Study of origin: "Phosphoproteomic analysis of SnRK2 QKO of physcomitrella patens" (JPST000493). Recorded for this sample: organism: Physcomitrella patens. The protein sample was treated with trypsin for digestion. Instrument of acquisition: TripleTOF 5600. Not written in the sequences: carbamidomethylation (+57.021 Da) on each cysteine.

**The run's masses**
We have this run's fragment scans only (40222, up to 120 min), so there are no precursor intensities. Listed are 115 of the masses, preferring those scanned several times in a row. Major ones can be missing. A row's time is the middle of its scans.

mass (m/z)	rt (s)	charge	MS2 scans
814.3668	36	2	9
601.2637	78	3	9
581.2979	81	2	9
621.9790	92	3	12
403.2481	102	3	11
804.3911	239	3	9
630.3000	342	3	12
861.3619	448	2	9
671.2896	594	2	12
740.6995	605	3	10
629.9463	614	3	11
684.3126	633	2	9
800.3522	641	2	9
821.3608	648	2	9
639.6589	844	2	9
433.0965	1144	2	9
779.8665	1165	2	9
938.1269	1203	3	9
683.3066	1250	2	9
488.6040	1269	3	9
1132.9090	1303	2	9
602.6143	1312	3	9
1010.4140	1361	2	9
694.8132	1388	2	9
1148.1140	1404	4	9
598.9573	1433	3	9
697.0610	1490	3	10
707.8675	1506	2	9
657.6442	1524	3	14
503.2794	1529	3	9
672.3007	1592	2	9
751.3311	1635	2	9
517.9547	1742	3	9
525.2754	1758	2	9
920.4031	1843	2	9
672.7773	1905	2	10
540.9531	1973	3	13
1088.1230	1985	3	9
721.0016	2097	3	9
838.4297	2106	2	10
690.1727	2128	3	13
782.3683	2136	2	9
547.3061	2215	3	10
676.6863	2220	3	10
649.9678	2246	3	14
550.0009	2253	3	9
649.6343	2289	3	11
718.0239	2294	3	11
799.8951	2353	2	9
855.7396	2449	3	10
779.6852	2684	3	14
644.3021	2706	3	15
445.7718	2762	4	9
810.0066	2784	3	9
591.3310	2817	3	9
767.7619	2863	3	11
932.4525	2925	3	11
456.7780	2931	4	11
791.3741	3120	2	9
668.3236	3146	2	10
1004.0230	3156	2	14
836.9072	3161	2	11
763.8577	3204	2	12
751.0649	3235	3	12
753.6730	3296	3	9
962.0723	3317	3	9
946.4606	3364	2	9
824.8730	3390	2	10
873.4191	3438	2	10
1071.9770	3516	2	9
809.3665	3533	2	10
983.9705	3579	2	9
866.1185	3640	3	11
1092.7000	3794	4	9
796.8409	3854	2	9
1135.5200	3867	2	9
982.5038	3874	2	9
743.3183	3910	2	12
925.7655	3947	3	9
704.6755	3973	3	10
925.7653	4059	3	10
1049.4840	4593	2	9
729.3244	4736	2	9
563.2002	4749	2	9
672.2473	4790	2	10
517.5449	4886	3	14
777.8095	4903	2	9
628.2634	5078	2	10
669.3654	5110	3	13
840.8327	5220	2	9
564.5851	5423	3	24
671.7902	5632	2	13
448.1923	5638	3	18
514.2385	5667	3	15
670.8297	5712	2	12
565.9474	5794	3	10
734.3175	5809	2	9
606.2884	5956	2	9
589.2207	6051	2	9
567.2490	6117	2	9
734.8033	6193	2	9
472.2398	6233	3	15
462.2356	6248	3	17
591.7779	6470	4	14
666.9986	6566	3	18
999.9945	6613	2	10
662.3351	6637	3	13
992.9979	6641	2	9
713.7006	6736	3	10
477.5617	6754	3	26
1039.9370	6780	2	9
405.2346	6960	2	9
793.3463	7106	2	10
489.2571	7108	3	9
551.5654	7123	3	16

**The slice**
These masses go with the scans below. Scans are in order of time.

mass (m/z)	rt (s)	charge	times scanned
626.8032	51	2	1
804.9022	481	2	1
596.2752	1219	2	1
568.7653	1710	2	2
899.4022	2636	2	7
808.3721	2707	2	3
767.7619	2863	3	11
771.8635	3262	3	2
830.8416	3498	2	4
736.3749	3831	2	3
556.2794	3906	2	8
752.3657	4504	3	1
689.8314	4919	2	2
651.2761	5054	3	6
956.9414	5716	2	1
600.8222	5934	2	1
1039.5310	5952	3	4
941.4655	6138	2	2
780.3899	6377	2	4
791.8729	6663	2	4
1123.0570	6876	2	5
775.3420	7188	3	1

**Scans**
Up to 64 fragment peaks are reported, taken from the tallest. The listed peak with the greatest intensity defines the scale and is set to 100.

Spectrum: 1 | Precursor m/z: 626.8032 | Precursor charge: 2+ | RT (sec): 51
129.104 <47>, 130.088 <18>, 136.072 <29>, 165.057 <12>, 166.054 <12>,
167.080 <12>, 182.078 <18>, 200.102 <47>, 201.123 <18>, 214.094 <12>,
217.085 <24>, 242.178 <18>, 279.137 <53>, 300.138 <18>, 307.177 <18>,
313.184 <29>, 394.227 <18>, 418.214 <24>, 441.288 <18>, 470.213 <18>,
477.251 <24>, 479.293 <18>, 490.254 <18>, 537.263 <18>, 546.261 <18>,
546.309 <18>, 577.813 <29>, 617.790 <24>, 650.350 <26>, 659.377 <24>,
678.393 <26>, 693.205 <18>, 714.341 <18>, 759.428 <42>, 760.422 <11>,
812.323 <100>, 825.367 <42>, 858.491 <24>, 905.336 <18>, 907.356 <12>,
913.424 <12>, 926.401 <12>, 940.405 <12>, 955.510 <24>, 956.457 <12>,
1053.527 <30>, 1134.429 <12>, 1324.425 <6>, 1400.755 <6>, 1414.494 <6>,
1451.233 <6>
Candidate: AQLKPAS[+79.9663]PTM[+15.9949]L
ID confidence: 99%
Runners-up: -
Explained peaks: y7 at 812.323, y2 at 279.137, b2 at 200.102, p-H3PO4^2 at 577.813, b3 at 313.184, b7-H3PO4 at 678.393, p-H2O^2 at 617.790, y9-H3PO4 at 955.510, y5-H3PO4 at 546.261, b4 at 441.288, y7-H3PO4 at 714.341, y8 at 940.405, b9-H2O at 956.457

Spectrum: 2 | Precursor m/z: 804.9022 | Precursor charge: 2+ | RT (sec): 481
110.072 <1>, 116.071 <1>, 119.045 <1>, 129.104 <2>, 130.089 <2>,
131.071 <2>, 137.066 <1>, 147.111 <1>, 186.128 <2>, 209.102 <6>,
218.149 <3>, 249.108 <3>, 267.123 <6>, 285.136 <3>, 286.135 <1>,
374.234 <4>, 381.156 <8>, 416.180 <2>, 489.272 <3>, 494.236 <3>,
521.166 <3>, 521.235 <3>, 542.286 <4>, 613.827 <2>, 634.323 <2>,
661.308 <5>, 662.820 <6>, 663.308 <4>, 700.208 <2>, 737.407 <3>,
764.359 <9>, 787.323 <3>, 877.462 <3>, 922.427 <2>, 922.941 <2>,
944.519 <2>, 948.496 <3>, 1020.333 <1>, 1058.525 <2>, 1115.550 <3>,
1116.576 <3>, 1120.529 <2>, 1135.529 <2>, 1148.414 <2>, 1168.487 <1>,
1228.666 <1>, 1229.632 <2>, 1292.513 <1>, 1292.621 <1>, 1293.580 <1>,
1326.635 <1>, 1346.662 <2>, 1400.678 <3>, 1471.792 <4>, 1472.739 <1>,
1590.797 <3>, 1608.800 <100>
Candidate: HAGDLGNVIAGDDGVAK
ID confidence: 99%
Runners-up: -
Explained peaks: p at 1608.800, b8 at 764.359, b4 at 381.156, b2 at 209.102, y7 at 661.308, y4 at 374.234, b9 at 877.462, y12 at 1115.550, y5 at 489.272, b5 at 494.236, y15 at 1400.678, y2 at 218.149, b10 at 948.496, y1-NH3 at 130.089, y10 at 944.519, b12 at 1120.529, imm H at 110.072, y1 at 147.111, y13 at 1228.666, y14-NH3 at 1326.635

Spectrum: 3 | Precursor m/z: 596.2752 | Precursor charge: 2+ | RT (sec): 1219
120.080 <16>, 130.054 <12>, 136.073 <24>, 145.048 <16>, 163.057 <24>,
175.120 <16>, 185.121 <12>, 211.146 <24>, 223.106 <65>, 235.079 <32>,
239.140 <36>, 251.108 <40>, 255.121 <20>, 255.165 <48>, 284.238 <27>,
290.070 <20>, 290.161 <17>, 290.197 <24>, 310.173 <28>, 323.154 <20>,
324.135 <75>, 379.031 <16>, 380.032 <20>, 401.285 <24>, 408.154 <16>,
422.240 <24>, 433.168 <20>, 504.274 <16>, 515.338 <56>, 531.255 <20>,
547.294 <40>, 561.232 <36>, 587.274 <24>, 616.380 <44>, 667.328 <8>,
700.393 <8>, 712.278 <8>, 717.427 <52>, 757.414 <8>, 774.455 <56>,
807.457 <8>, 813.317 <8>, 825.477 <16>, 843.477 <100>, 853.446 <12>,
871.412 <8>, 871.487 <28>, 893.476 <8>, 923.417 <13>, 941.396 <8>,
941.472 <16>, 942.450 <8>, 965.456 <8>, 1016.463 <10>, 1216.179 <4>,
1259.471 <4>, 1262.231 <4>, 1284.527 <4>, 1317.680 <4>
Candidate: SYS[+79.9663]GTTNLLR
ID confidence: 99%
Runners-up: -
Explained peaks: y8-H3PO4 at 843.477, a2 at 223.106, y7 at 774.455, y4 at 515.338, y6 at 717.427, y5 at 616.380, b2 at 251.108, p-H3PO4^2 at 547.294, p-H2O^2 at 587.274, y3 at 401.285, y8-H3PO4^2 at 422.240, y1 at 175.120, y8-H2O at 923.417, y6-NH3 at 700.393, y7-NH3 at 757.414

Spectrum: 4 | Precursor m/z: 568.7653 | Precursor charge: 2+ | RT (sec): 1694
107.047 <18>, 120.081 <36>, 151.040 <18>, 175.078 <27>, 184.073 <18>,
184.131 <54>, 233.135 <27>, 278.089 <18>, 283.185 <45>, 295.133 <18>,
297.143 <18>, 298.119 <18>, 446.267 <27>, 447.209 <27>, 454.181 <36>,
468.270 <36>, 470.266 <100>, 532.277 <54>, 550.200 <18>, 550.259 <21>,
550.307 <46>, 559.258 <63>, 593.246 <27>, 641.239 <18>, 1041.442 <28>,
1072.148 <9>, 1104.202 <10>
Candidate: unidentified

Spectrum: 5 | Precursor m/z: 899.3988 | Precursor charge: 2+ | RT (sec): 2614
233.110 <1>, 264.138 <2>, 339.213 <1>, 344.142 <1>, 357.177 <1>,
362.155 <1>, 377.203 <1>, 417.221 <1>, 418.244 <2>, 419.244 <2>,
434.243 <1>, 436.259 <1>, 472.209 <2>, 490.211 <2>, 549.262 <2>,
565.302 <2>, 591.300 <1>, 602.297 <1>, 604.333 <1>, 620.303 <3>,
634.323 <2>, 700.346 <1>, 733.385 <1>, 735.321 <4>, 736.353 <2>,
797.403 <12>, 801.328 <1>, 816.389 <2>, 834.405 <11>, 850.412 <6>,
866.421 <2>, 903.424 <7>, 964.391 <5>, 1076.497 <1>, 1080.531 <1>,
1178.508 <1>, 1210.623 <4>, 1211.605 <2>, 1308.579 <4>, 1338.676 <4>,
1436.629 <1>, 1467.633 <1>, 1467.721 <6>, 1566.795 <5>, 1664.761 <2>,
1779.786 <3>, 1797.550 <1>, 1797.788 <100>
Candidate: GKFTDADVS[+79.9663]PPLQEVD
ID confidence: 99%
Runners-up: -
Explained peaks: p at 1797.788, y7 at 797.403, b8 at 834.405, b9-H3PO4 at 903.424, p-H3PO4^2 at 850.412, b14-H3PO4 at 1467.721, b15-H3PO4 at 1566.795, y8 at 964.391, b13-H3PO4 at 1338.676, b7 at 735.321, b12 at 1308.579, b12-H3PO4 at 1210.623, b6 at 620.303, y8-H3PO4 at 866.421, y4-H2O at 472.209, b5 at 549.262, b15 at 1664.761, y4 at 490.211, b8-H2O at 816.389, y2 at 233.110, internal QEV at 357.177, b6-H2O at 602.297, y6 at 700.346, b13 at 1436.629, y10-H3PO4 at 1080.531, y3-H2O at 344.142, y3 at 362.155, b4-NH3 at 417.221, b4 at 434.243, y10 at 1178.508

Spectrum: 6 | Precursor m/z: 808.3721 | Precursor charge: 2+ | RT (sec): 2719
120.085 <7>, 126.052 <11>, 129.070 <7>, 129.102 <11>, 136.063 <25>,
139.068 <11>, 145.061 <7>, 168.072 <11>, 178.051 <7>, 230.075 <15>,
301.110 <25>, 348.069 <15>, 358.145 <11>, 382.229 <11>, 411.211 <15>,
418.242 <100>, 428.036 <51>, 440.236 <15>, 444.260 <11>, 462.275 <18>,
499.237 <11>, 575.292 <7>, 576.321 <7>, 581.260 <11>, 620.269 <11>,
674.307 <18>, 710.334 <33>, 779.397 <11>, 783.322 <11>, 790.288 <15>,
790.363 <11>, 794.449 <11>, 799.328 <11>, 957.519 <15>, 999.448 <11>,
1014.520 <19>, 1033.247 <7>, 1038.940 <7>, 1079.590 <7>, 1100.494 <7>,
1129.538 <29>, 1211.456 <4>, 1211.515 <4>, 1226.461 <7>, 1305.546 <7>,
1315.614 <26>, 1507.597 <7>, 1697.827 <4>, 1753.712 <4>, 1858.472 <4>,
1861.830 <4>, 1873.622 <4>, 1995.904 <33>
Candidate: NDAWDGYGGAVVYTK
ID confidence: 90%
Runners-up: -
Explained peaks: y11 at 1129.538, y12 at 1315.614, b3 at 301.110, y10 at 1014.520, b2 at 230.075, y9 at 957.519, y1-H2O at 129.102, y8 at 794.449

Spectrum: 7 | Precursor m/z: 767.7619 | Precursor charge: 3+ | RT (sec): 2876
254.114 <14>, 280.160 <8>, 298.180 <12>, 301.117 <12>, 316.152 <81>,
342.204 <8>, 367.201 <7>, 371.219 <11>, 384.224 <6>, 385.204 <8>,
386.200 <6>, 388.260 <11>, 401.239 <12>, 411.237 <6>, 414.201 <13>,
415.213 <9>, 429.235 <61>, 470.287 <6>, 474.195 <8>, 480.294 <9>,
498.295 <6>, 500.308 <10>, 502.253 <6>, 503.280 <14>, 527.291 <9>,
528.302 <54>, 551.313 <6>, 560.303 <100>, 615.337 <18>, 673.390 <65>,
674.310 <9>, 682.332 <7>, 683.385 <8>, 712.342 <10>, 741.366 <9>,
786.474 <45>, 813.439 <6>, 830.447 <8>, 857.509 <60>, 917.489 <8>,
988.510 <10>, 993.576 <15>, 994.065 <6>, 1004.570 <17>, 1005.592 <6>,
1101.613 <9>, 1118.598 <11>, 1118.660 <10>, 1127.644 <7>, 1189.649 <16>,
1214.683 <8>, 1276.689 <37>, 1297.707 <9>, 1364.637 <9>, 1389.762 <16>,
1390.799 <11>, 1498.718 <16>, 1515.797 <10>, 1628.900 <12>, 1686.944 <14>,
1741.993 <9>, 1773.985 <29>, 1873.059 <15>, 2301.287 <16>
Candidate: SDIIVSPSILSANFAILGDQIK
ID confidence: 99%
Runners-up: -
Explained peaks: y5 at 560.303, b3 at 316.152, y6 at 673.390, b4 at 429.235, y8 at 857.509, b5 at 528.302, y7 at 786.474, y12 at 1276.689, y17 at 1773.985, b6 at 615.337, y9 at 1004.570, p at 2301.287, y11 at 1189.649, y13 at 1389.762, y18 at 1873.059, y19^2 at 993.576, y16 at 1686.944, y4 at 503.280, internal LGDQ at 414.201, b16 at 1628.900, internal GDQ at 301.117, a4 at 401.239, y3 at 388.260, b15 at 1515.797, a5 at 500.308, y10-NH3 at 1101.613, b13 at 1297.707, b17 at 1741.993, internal DII at 342.204, internal PSILS at 498.295

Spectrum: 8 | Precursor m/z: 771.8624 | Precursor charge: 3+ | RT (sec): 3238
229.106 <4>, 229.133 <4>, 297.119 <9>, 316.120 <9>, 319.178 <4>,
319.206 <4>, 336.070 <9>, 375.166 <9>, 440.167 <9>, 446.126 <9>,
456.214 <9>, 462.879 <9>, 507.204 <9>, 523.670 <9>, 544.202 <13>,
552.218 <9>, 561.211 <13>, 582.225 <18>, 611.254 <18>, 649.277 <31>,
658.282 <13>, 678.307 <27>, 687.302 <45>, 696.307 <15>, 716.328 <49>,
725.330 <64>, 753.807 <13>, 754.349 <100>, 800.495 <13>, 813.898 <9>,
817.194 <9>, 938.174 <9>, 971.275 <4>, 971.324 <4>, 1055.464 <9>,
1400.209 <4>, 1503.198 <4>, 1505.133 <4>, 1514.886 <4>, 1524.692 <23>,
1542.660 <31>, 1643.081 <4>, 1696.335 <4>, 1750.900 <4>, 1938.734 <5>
Candidate: unidentified

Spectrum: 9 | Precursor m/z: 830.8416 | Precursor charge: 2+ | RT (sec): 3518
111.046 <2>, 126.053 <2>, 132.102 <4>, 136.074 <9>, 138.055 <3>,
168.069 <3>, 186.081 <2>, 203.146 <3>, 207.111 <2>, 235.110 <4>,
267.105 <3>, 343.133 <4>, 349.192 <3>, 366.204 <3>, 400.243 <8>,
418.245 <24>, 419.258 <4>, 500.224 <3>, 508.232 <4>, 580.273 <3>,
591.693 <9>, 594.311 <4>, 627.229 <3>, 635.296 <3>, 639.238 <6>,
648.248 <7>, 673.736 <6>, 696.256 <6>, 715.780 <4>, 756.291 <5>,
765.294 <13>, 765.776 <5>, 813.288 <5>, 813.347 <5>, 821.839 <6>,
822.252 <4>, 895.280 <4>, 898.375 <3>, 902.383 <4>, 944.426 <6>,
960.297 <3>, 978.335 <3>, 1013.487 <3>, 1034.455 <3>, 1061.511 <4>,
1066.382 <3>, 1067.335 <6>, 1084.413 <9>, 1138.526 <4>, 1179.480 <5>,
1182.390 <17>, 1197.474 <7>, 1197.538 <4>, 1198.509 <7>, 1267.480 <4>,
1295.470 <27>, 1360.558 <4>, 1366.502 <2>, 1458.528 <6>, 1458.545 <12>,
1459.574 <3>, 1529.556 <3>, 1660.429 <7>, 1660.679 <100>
Candidate: SDSAS[+79.9663]HETTADLYAL
ID confidence: 50%
Runners-up: S[+79.9663]DSASHETTADLYAL (25%); SDS[+79.9663]ASHETTADLYAL (15%); SDSASHET[+79.9663]TADLYAL (5%)
Same sequence; the site is what is uncertain.
Explained peaks (best match): p at 1660.679, b12 at 1295.470, b11 at 1182.390, b14^2 at 765.294, b13 at 1458.545, b11^2 at 591.693, imm Y at 136.074, b11-H3PO4 at 1084.413, b12^2 at 648.248, b12-H2O^2 at 639.238, b7-H3PO4 at 696.256, p-H2O^2 at 821.839, b14-H2O^2 at 756.291, y1 at 132.102, y5 at 594.311, b8 at 895.280, a12 at 1267.480, b13-H3PO4 at 1360.558, y3 at 366.204, b9-H2O at 978.335, b14 at 1529.556

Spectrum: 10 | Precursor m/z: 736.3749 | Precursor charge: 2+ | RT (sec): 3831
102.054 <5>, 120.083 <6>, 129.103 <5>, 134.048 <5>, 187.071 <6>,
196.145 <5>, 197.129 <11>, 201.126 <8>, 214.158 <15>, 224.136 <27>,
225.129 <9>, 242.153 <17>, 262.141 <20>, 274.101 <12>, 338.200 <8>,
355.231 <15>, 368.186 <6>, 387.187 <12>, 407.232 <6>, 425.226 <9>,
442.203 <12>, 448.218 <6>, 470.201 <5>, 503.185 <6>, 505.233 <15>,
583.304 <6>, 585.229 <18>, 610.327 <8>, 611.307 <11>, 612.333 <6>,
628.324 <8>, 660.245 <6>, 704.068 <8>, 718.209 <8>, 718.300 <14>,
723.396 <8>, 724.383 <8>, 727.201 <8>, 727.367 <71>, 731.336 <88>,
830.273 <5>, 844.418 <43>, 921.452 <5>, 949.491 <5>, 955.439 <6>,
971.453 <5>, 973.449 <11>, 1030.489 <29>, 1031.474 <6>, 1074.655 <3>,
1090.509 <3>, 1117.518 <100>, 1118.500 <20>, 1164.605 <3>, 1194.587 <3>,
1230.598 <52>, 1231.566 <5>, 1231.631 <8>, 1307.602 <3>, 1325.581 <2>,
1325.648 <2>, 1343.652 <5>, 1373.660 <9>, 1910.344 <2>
Candidate: QLISGELPEGWDK
ID confidence: 99%
Runners-up: -
Explained peaks: y10 at 1117.518, y6 at 731.336, p-H2O^2 at 727.367, y11 at 1230.598, y7 at 844.418, y9 at 1030.489, b2-H2O at 224.136, y2 at 262.141, internal PEGWD at 585.229, b2 at 242.153, b3 at 355.231, y4 at 505.233, a2 at 214.158, internal SGE at 274.101, internal ISGE at 387.187, b6-NH3 at 611.307, y8 at 973.449, b6-H2O at 610.327, b6 at 628.324, b7-H2O at 723.396, b7-NH3 at 724.383, internal GE at 187.071, y3 at 448.218, y8-H2O at 955.439, internal PEGW at 470.201, imm E at 102.054, y1-H2O at 129.103, b9-H2O at 949.491, b12-H2O at 1307.602, b12 at 1325.648

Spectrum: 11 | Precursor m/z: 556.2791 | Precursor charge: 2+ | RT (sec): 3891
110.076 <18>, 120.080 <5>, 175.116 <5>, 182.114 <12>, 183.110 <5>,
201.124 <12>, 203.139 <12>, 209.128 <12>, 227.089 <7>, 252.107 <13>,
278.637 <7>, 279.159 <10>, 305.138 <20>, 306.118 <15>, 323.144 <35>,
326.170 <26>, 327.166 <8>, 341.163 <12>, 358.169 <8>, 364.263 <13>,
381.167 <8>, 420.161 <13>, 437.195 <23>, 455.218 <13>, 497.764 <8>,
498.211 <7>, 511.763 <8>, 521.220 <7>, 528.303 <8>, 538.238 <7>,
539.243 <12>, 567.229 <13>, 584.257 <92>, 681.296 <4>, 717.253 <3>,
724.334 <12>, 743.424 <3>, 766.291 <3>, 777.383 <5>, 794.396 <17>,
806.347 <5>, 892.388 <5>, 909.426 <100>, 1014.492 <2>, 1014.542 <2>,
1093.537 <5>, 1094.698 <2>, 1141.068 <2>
Candidate: NAHNFPLDLA
ID confidence: 99%
Runners-up: -
Explained peaks: b8 at 909.426, b5 at 584.257, b3 at 323.144, internal PLD at 326.170, b4 at 437.195, b3-H2O at 305.138, b7 at 794.396, b3-NH3 at 306.118, b5-NH3 at 567.229, b4-NH3 at 420.161, b8^2 at 455.218, y2 at 203.139, b6^2 at 341.163, b9^2 at 511.763, y5 at 528.303, b8-NH3 at 892.388, imm F at 120.080

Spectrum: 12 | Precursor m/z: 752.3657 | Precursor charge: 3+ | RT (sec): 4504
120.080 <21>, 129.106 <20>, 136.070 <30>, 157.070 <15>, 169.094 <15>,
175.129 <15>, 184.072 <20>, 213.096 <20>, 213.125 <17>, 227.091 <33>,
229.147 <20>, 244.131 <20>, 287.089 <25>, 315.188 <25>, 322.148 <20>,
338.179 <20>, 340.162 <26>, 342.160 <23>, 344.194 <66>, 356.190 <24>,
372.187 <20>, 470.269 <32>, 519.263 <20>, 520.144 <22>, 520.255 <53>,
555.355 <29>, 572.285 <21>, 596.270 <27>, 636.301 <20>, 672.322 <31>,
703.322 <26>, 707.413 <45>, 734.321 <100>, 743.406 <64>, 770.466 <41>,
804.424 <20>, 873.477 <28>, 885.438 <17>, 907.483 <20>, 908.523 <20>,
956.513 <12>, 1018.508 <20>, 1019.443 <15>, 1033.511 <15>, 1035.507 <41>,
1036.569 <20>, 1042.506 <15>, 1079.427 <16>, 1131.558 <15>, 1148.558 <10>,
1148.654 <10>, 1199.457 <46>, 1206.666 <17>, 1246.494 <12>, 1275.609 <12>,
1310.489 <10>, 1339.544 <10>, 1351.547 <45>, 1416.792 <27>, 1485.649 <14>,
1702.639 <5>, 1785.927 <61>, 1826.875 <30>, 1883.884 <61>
Candidate: SGGGLGGADS[+79.9663]PLGLEHGGTPLGIR
ID confidence: 90%
Runners-up: -
Explained peaks: b16-H2O^2 at 734.321, a5 at 344.194, y15-H3PO4^2 at 743.406, y19 at 1883.884, y19-H3PO4 at 1785.927, y8 at 770.466, y18 at 1826.875, y5 at 555.355, y14 at 1416.792, b5 at 372.187, b3-H2O at 184.072, y21-H2O^2 at 1018.508, y10 at 1036.569, y12 at 1206.666, y17^2 at 885.438, b16 at 1485.649

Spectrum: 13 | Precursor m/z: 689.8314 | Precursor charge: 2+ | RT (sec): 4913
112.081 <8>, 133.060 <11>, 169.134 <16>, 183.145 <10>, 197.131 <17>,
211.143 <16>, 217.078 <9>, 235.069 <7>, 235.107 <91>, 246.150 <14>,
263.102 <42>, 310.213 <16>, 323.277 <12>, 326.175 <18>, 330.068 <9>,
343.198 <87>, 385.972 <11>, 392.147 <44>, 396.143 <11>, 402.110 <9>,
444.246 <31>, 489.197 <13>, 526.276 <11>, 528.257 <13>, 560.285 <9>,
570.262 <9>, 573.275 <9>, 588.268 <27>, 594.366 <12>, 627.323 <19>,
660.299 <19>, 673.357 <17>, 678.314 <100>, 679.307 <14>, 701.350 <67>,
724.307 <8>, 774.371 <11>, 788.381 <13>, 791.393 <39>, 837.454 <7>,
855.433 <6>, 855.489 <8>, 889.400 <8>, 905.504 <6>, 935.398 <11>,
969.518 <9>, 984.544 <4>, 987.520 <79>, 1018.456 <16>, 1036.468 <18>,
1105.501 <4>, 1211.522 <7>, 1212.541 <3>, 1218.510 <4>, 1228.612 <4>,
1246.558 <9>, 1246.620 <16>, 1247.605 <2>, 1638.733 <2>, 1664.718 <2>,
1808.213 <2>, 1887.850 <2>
Candidate: DFEPVLSM[+15.9949]TPLN
ID confidence: 99%
Runners-up: -
Explained peaks: y6 at 678.314, a2 at 235.107, y3 at 343.198, y9 at 987.520, b6 at 701.350, b3 at 392.147, b2 at 263.102, y7 at 791.393, y4 at 444.246, b5 at 588.268, y6-H2O at 660.299, y3-NH3 at 326.175, b9 at 1036.468, a6 at 673.357, internal PVL at 310.213, internal PL at 211.143, b9-H2O at 1018.456, b4 at 489.197, b7 at 788.381, y7-NH3 at 774.371, y1 at 133.060, y5-H2O at 573.275, y9-H2O at 969.518, b5-H2O at 570.262

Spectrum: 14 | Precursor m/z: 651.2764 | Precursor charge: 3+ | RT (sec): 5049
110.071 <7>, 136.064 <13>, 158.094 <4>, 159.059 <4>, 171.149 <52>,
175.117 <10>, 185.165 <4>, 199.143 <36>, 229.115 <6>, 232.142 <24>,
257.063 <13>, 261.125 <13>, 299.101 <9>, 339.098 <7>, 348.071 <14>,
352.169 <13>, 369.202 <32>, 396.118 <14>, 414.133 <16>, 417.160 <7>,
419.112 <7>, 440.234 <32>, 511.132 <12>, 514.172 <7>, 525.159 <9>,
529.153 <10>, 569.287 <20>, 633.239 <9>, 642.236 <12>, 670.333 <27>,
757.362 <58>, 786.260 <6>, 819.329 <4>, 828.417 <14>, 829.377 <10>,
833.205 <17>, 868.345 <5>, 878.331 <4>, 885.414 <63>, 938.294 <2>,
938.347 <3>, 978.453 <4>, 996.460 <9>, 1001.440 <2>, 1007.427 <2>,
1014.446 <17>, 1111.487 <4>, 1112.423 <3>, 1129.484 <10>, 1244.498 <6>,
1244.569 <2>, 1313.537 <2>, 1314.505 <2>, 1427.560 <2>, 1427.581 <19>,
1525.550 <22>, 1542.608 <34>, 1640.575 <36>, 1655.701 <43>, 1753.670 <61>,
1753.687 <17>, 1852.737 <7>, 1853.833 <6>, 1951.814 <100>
Candidate: VVIDGGS[+79.9663]DDEGASTEAHGR
ID confidence: 90%
Runners-up: -
Explained peaks: y9 at 885.414, y17 at 1753.670, y7 at 757.362, a2 at 171.149, y17-H3PO4 at 1655.701, y16 at 1640.575, b2 at 199.143, y16-H3PO4 at 1542.608, y4 at 440.234, y3 at 369.202, y6 at 670.333, y2 at 232.142, y15 at 1525.550, y5 at 569.287, y15-H3PO4 at 1427.581, y10 at 1014.446, y3-NH3 at 352.169, y11 at 1129.484, y1 at 175.117, y10-H2O at 996.460, imm H at 110.071, y18 at 1852.737, internal ID at 229.115, y12 at 1244.498, y17-H2O^2 at 868.345, y1-NH3 at 158.094, y11-H2O at 1111.487, b9 at 938.347, y13-H3PO4 at 1313.537

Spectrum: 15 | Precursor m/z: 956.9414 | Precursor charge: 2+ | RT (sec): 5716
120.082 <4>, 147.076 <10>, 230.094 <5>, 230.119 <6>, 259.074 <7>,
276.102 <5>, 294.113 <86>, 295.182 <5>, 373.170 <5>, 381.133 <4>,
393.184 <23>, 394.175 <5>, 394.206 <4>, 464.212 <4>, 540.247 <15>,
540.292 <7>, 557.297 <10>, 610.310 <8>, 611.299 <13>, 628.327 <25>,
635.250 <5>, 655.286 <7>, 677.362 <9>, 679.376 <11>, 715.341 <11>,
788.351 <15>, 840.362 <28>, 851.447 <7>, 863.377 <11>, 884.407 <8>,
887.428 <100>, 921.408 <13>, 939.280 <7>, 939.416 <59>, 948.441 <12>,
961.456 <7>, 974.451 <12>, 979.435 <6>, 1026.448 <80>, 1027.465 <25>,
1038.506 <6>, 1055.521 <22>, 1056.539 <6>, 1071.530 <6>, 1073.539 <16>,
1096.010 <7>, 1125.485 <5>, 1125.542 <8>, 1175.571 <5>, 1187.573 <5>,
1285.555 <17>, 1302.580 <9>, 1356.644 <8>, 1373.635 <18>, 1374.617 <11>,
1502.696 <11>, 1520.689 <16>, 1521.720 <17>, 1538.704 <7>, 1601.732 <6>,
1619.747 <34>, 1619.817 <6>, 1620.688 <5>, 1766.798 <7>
Candidate: AGVDTLACVSVNDAFVM[+15.9949]Q
ID confidence: 99%
Runners-up: -
Explained peaks: b9 at 887.428, y2 at 294.113, y9 at 1026.448, y8 at 939.416, b16 at 1619.747, y7 at 840.362, b7 at 628.327, y3 at 393.184, b11-H2O at 1055.521, b14 at 1373.635, y11 at 1285.555, b11 at 1073.539, b15 at 1520.689, b8 at 788.351, y4 at 540.247, y8-H2O at 921.408, b10 at 974.451, p-NH3^2 at 948.441, b15-H2O at 1502.696, y1 at 147.076, b6 at 557.297, b13 at 1302.580, y10 at 1125.542, b7-H2O at 610.310, b17 at 1766.798, b16-H2O at 1601.732, y2-H2O at 276.102, internal GVDT at 373.170, b12 at 1187.573, imm F at 120.082

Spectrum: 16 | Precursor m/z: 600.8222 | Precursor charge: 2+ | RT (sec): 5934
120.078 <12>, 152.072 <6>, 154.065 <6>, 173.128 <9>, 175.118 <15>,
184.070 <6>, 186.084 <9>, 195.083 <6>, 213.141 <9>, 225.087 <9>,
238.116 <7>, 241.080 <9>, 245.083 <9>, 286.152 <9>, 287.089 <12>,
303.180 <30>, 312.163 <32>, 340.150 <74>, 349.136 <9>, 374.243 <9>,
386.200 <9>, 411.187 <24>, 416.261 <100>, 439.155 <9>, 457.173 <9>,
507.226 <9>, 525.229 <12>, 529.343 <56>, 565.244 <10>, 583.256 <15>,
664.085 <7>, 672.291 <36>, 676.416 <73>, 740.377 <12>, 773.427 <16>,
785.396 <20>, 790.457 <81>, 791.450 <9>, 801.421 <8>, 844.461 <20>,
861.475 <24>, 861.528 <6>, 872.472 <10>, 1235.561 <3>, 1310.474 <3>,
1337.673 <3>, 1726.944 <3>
Candidate: [-17.0265]-QEVANFILQR
ID confidence: 99%
Runners-up: -
Explained peaks: y3 at 416.261, y6 at 790.457, b3 at 340.150, y5 at 676.416, y4 at 529.343, b6 at 672.291, y2 at 303.180, b4 at 411.187, y7-NH3 at 844.461, y6-NH3 at 773.427, y1 at 175.118, imm F at 120.078, b5 at 525.229, b2 at 241.080, y2-NH3 at 286.152, internal FIL at 374.243, b5-H2O at 507.226

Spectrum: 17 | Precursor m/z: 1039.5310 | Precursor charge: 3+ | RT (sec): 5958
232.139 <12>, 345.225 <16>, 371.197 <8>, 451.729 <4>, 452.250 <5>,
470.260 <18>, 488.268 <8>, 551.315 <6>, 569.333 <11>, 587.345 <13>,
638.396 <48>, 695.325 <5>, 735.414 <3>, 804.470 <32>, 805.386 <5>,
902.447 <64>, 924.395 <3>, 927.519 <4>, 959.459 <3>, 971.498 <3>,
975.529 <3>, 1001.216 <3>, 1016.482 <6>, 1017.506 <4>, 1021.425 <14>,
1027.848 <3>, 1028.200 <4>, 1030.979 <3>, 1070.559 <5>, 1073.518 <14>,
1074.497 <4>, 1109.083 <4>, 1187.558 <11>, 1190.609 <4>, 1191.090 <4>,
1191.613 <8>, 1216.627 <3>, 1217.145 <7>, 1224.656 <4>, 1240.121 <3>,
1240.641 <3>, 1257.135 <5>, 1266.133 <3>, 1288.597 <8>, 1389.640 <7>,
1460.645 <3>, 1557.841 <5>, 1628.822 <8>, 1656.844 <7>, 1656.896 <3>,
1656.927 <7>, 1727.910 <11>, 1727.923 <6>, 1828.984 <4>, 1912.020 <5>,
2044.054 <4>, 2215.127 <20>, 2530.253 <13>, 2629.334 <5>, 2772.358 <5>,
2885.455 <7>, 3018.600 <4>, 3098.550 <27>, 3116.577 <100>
Candidate: SSLTVVPSRPSIEGFVATTNGNPS[+79.9663]PPVLGR
ID confidence: 99%
Runners-up: -
Explained peaks: p at 3116.577, y8 at 902.447, y6 at 638.396, y8-H3PO4 at 804.470, b22 at 2215.127, b5-H2O at 470.260, y3 at 345.225, y10 at 1073.518, y24 at 2530.253, b6 at 587.345, y2 at 232.139, b6-H2O at 569.333, y11 at 1187.558, b4-H2O at 371.197, y12 at 1288.597, b5 at 488.268, y13 at 1389.640, b28 at 2885.455, b17 at 1727.923, y9 at 1016.482, b27 at 2772.358, b19-H2O at 1912.020, y7 at 805.386, b15 at 1557.841, y25 at 2629.334, y24-NH3^2 at 1257.135, y13^2 at 695.325, b24-H3PO4^2 at 1191.090, b9 at 927.519, b18 at 1828.984, y8^2 at 451.729, y12-H3PO4 at 1190.609, b20 at 2044.054, b24^2 at 1240.121, y24-H3PO4^2 at 1216.627, y10-H3PO4 at 975.529, b16 at 1656.896

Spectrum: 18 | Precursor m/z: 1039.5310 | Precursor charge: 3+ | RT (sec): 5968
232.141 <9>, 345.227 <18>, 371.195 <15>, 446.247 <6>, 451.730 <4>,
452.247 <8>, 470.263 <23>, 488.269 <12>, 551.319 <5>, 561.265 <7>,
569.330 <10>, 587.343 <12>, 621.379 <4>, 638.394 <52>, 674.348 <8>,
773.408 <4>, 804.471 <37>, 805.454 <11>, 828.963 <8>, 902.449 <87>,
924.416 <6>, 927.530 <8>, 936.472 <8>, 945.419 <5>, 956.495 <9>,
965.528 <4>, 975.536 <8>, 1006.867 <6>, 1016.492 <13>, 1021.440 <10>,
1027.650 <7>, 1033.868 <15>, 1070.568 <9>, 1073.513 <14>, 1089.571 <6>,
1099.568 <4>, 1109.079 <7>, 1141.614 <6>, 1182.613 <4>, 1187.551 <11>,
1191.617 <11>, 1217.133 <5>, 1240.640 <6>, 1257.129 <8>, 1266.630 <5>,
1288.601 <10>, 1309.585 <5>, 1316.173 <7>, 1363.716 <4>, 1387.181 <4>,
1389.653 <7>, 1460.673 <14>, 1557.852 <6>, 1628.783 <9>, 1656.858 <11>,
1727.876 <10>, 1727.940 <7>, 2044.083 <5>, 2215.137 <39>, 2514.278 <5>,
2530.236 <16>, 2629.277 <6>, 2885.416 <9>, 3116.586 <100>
The same precursor as scan 17 and at about the same time. Recurring here: scan 17's y8, y8^2, y9, y10, y11, y12, y13 and y24.
Candidate: SSLTVVPSRPSIEGFVATTNGNPS[+79.9663]PPVLGR
ID confidence: 90%
Runners-up: -
Explained peaks: p at 3116.586, y8 at 902.449, y6 at 638.394, b22 at 2215.137, y8-H3PO4 at 804.471, b5-H2O at 470.263, y3 at 345.227, y24 at 2530.236, p-NH3^3 at 1033.868, b4-H2O at 371.195, y14 at 1460.673, y10 at 1073.513, y9 at 1016.492, b6 at 587.343, b5 at 488.269, y11 at 1187.551, y12 at 1288.601, b6-H2O at 569.330, y2 at 232.141, b19-H2O^2 at 956.495, b28 at 2885.416, y24-NH3^2 at 1257.129, b16^2 at 828.963, y10-H3PO4 at 975.536, b9 at 927.530, b17 at 1727.940, y13 at 1389.653, p-H3PO4^3 at 1006.867, y25 at 2629.277, y11-H3PO4 at 1089.571, b15 at 1557.852, b20 at 2044.083, b22-NH3^2 at 1099.568, y6-NH3 at 621.379, b19^2 at 965.528, y8^2 at 451.730

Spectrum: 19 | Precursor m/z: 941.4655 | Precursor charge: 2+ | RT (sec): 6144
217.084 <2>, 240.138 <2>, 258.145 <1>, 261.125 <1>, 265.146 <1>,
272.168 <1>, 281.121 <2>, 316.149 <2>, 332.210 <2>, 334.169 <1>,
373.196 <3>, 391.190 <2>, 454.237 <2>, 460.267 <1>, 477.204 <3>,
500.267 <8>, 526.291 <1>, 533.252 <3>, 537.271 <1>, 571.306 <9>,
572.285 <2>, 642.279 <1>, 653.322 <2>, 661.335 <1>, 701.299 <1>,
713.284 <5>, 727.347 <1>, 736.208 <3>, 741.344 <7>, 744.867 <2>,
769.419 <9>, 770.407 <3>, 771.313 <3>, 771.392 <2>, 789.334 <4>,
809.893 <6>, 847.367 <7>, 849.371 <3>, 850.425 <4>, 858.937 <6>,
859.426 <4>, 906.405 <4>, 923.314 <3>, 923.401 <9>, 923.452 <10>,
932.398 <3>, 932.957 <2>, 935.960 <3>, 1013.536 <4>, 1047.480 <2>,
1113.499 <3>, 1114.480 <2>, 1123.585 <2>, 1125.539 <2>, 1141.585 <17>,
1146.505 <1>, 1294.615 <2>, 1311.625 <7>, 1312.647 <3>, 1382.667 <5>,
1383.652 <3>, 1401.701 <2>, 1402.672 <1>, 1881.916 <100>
Candidate: KEEIAPTPFQPYSEVF
ID confidence: 99%
Runners-up: -
Explained peaks: p at 1881.916, b10 at 1141.585, b7 at 769.419, b5 at 571.306, b4 at 500.267, y6 at 741.344, y11 at 1311.625, b15^2 at 858.937, y12 at 1382.667, b9 at 1013.536, b15-NH3^2 at 850.425, b12 at 1401.701, p-NH3^2 at 932.957, internal SEV at 316.149, b13^2 at 744.867, b10-H2O at 1123.585, b2-H2O at 240.138, y11-NH3 at 1294.615, b2 at 258.145

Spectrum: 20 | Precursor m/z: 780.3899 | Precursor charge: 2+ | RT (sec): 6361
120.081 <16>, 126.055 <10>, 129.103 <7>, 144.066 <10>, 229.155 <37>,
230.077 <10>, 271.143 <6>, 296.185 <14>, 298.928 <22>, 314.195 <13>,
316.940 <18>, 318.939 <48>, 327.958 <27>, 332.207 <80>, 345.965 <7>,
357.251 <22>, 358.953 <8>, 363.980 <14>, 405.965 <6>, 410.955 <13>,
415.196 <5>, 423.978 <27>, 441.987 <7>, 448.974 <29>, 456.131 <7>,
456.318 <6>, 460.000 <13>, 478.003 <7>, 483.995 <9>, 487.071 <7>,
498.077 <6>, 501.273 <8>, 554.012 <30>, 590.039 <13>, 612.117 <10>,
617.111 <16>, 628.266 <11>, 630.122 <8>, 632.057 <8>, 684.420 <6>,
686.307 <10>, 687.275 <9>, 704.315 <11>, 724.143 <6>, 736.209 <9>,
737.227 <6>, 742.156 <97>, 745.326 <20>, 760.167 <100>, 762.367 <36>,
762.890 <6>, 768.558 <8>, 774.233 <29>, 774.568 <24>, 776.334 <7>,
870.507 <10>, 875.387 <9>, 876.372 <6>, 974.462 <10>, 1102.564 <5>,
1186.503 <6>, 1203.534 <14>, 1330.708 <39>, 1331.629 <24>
Candidate: NDPDFTWEVVKPL
ID confidence: 99%
Runners-up: -
Explained peaks: y11 at 1330.708, y2 at 229.155, b11 at 1331.629, y3 at 357.251, imm F at 120.081, b10 at 1203.534, y7 at 870.507, b2 at 230.077, y4 at 456.318, b10-NH3 at 1186.503, y6 at 684.420

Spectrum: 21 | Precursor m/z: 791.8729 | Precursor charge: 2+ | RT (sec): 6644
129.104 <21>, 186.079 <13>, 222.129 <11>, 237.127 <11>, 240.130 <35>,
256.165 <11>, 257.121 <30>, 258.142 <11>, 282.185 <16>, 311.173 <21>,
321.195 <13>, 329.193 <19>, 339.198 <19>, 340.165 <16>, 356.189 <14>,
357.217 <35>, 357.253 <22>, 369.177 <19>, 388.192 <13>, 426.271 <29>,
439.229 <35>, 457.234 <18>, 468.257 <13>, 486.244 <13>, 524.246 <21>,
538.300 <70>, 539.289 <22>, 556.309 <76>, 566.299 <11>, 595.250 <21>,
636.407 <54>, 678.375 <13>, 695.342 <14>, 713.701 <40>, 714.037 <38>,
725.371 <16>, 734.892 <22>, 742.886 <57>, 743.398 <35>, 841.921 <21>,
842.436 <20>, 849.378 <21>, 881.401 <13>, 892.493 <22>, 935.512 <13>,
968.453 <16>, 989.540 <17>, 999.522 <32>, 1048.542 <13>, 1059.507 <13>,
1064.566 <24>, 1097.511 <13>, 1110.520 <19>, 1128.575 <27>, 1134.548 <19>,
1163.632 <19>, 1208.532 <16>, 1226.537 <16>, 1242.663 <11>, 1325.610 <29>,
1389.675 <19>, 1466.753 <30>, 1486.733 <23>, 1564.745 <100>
Candidate: EKVEESM[+15.9949]PLS[+79.9663]PLK
ID confidence: 99%
Runners-up: -
Explained peaks: p-H3PO4^2 at 742.886, y6-H3PO4 at 636.407, b2-H2O at 240.130, b3 at 357.217, y9-H3PO4 at 999.522, y4-H3PO4 at 426.271, y11 at 1325.610, y10-H3PO4 at 1128.575, y3 at 357.253, y1-H2O at 129.104, y4 at 524.246, b7 at 849.378, b3-H2O at 339.198, y10-H2O at 1208.532, y8 at 968.453, y10 at 1226.537, y12-H3PO4^2 at 678.375, b9 at 1059.507, y9 at 1097.511, b2 at 258.142

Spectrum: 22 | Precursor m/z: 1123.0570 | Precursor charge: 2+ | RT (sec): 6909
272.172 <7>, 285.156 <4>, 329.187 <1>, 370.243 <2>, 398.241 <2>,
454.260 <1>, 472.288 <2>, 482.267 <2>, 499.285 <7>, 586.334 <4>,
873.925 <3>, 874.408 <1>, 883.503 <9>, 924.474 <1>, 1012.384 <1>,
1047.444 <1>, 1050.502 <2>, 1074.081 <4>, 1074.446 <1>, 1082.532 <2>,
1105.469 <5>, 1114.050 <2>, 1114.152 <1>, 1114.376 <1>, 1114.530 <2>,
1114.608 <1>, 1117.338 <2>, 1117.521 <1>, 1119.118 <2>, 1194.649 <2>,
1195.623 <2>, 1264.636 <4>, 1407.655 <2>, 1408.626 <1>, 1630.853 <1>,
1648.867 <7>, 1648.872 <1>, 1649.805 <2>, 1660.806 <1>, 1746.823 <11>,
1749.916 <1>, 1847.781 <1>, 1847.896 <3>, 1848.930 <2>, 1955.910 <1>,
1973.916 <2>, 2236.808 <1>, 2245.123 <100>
Candidate: AVNITPLEDELS[+79.9663]PSINSIPR
ID confidence: 99%
Runners-up: -
Explained peaks: p at 2245.123, y15 at 1746.823, y8 at 883.503, y2 at 272.172, b5 at 499.285, y15-H3PO4 at 1648.867, p-H3PO4^2 at 1074.081, y5 at 586.334, b3 at 285.156, b12-H3PO4 at 1264.636, y16 at 1847.896, y15^2 at 873.925, y9 at 1050.502, a4 at 370.243, b5-NH3 at 482.267, p-H2O^2 at 1114.050, y11-H3PO4 at 1194.649, y4 at 472.288, y12 at 1407.655, b11 at 1195.623, p-NH3^2 at 1114.530, y14 at 1649.805, b4 at 398.241, b10 at 1082.532, b18-H2O at 1955.910, y16-H3PO4 at 1749.916

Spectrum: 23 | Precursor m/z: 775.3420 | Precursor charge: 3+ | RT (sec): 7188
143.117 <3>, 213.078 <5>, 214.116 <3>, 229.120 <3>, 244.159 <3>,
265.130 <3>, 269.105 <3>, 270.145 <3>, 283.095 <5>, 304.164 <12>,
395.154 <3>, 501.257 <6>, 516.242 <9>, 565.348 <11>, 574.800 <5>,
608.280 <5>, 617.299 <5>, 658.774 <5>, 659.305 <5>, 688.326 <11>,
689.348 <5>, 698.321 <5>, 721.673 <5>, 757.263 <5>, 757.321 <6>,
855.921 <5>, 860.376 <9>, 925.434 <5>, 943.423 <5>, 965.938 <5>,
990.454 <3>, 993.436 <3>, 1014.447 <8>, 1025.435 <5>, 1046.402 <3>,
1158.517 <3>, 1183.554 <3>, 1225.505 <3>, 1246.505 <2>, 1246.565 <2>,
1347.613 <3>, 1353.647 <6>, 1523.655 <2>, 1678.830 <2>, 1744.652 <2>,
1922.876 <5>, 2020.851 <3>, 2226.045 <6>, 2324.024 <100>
Candidate: IIS[+79.9663]PERHDAFAM[+15.9949]GDATPDER
ID confidence: 90%
Runners-up: -
Explained peaks: y2 at 304.164, y6 at 688.326, y4 at 516.242, y8 at 860.376, y10-CH4SO at 1014.447, b9-H3PO4^2 at 501.257, b10-H3PO4^2 at 574.800, b11^2 at 659.305, b18-H3PO4 at 1922.876, internal ATP at 270.145, b18 at 2020.851, b10 at 1246.565

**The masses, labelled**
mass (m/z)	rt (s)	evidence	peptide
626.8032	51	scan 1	AQLKPAS[+79.9663]PTM[+15.9949]L
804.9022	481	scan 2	HAGDLGNVIAGDDGVAK
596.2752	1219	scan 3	SYS[+79.9663]GTTNLLR
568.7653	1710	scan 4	unassigned
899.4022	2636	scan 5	GKFTDADVS[+79.9663]PPLQEVD
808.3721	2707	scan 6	NDAWDGYGGAVVYTK
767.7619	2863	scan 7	SDIIVSPSILSANFAILGDQIK
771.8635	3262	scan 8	unassigned
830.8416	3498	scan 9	SDSAS[+79.9663]HETTADLYAL (site uncertain)
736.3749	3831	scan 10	QLISGELPEGWDK
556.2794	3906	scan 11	NAHNFPLDLA
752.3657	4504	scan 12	SGGGLGGADS[+79.9663]PLGLEHGGTPLGIR
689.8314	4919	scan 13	DFEPVLSM[+15.9949]TPLN
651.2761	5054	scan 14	VVIDGGS[+79.9663]DDEGASTEAHGR
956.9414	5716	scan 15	AGVDTLACVSVNDAFVM[+15.9949]Q
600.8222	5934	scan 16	[-17.0265]-QEVANFILQR
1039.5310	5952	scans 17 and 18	SSLTVVPSRPSIEGFVATTNGNPS[+79.9663]PPVLGR
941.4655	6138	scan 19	KEEIAPTPFQPYSEVF
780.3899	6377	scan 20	NDPDFTWEVVKPL
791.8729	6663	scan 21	EKVEESM[+15.9949]PLS[+79.9663]PLK
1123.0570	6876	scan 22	AVNITPLEDELS[+79.9663]PSINSIPR
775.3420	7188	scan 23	IIS[+79.9663]PERHDAFAM[+15.9949]GDATPDER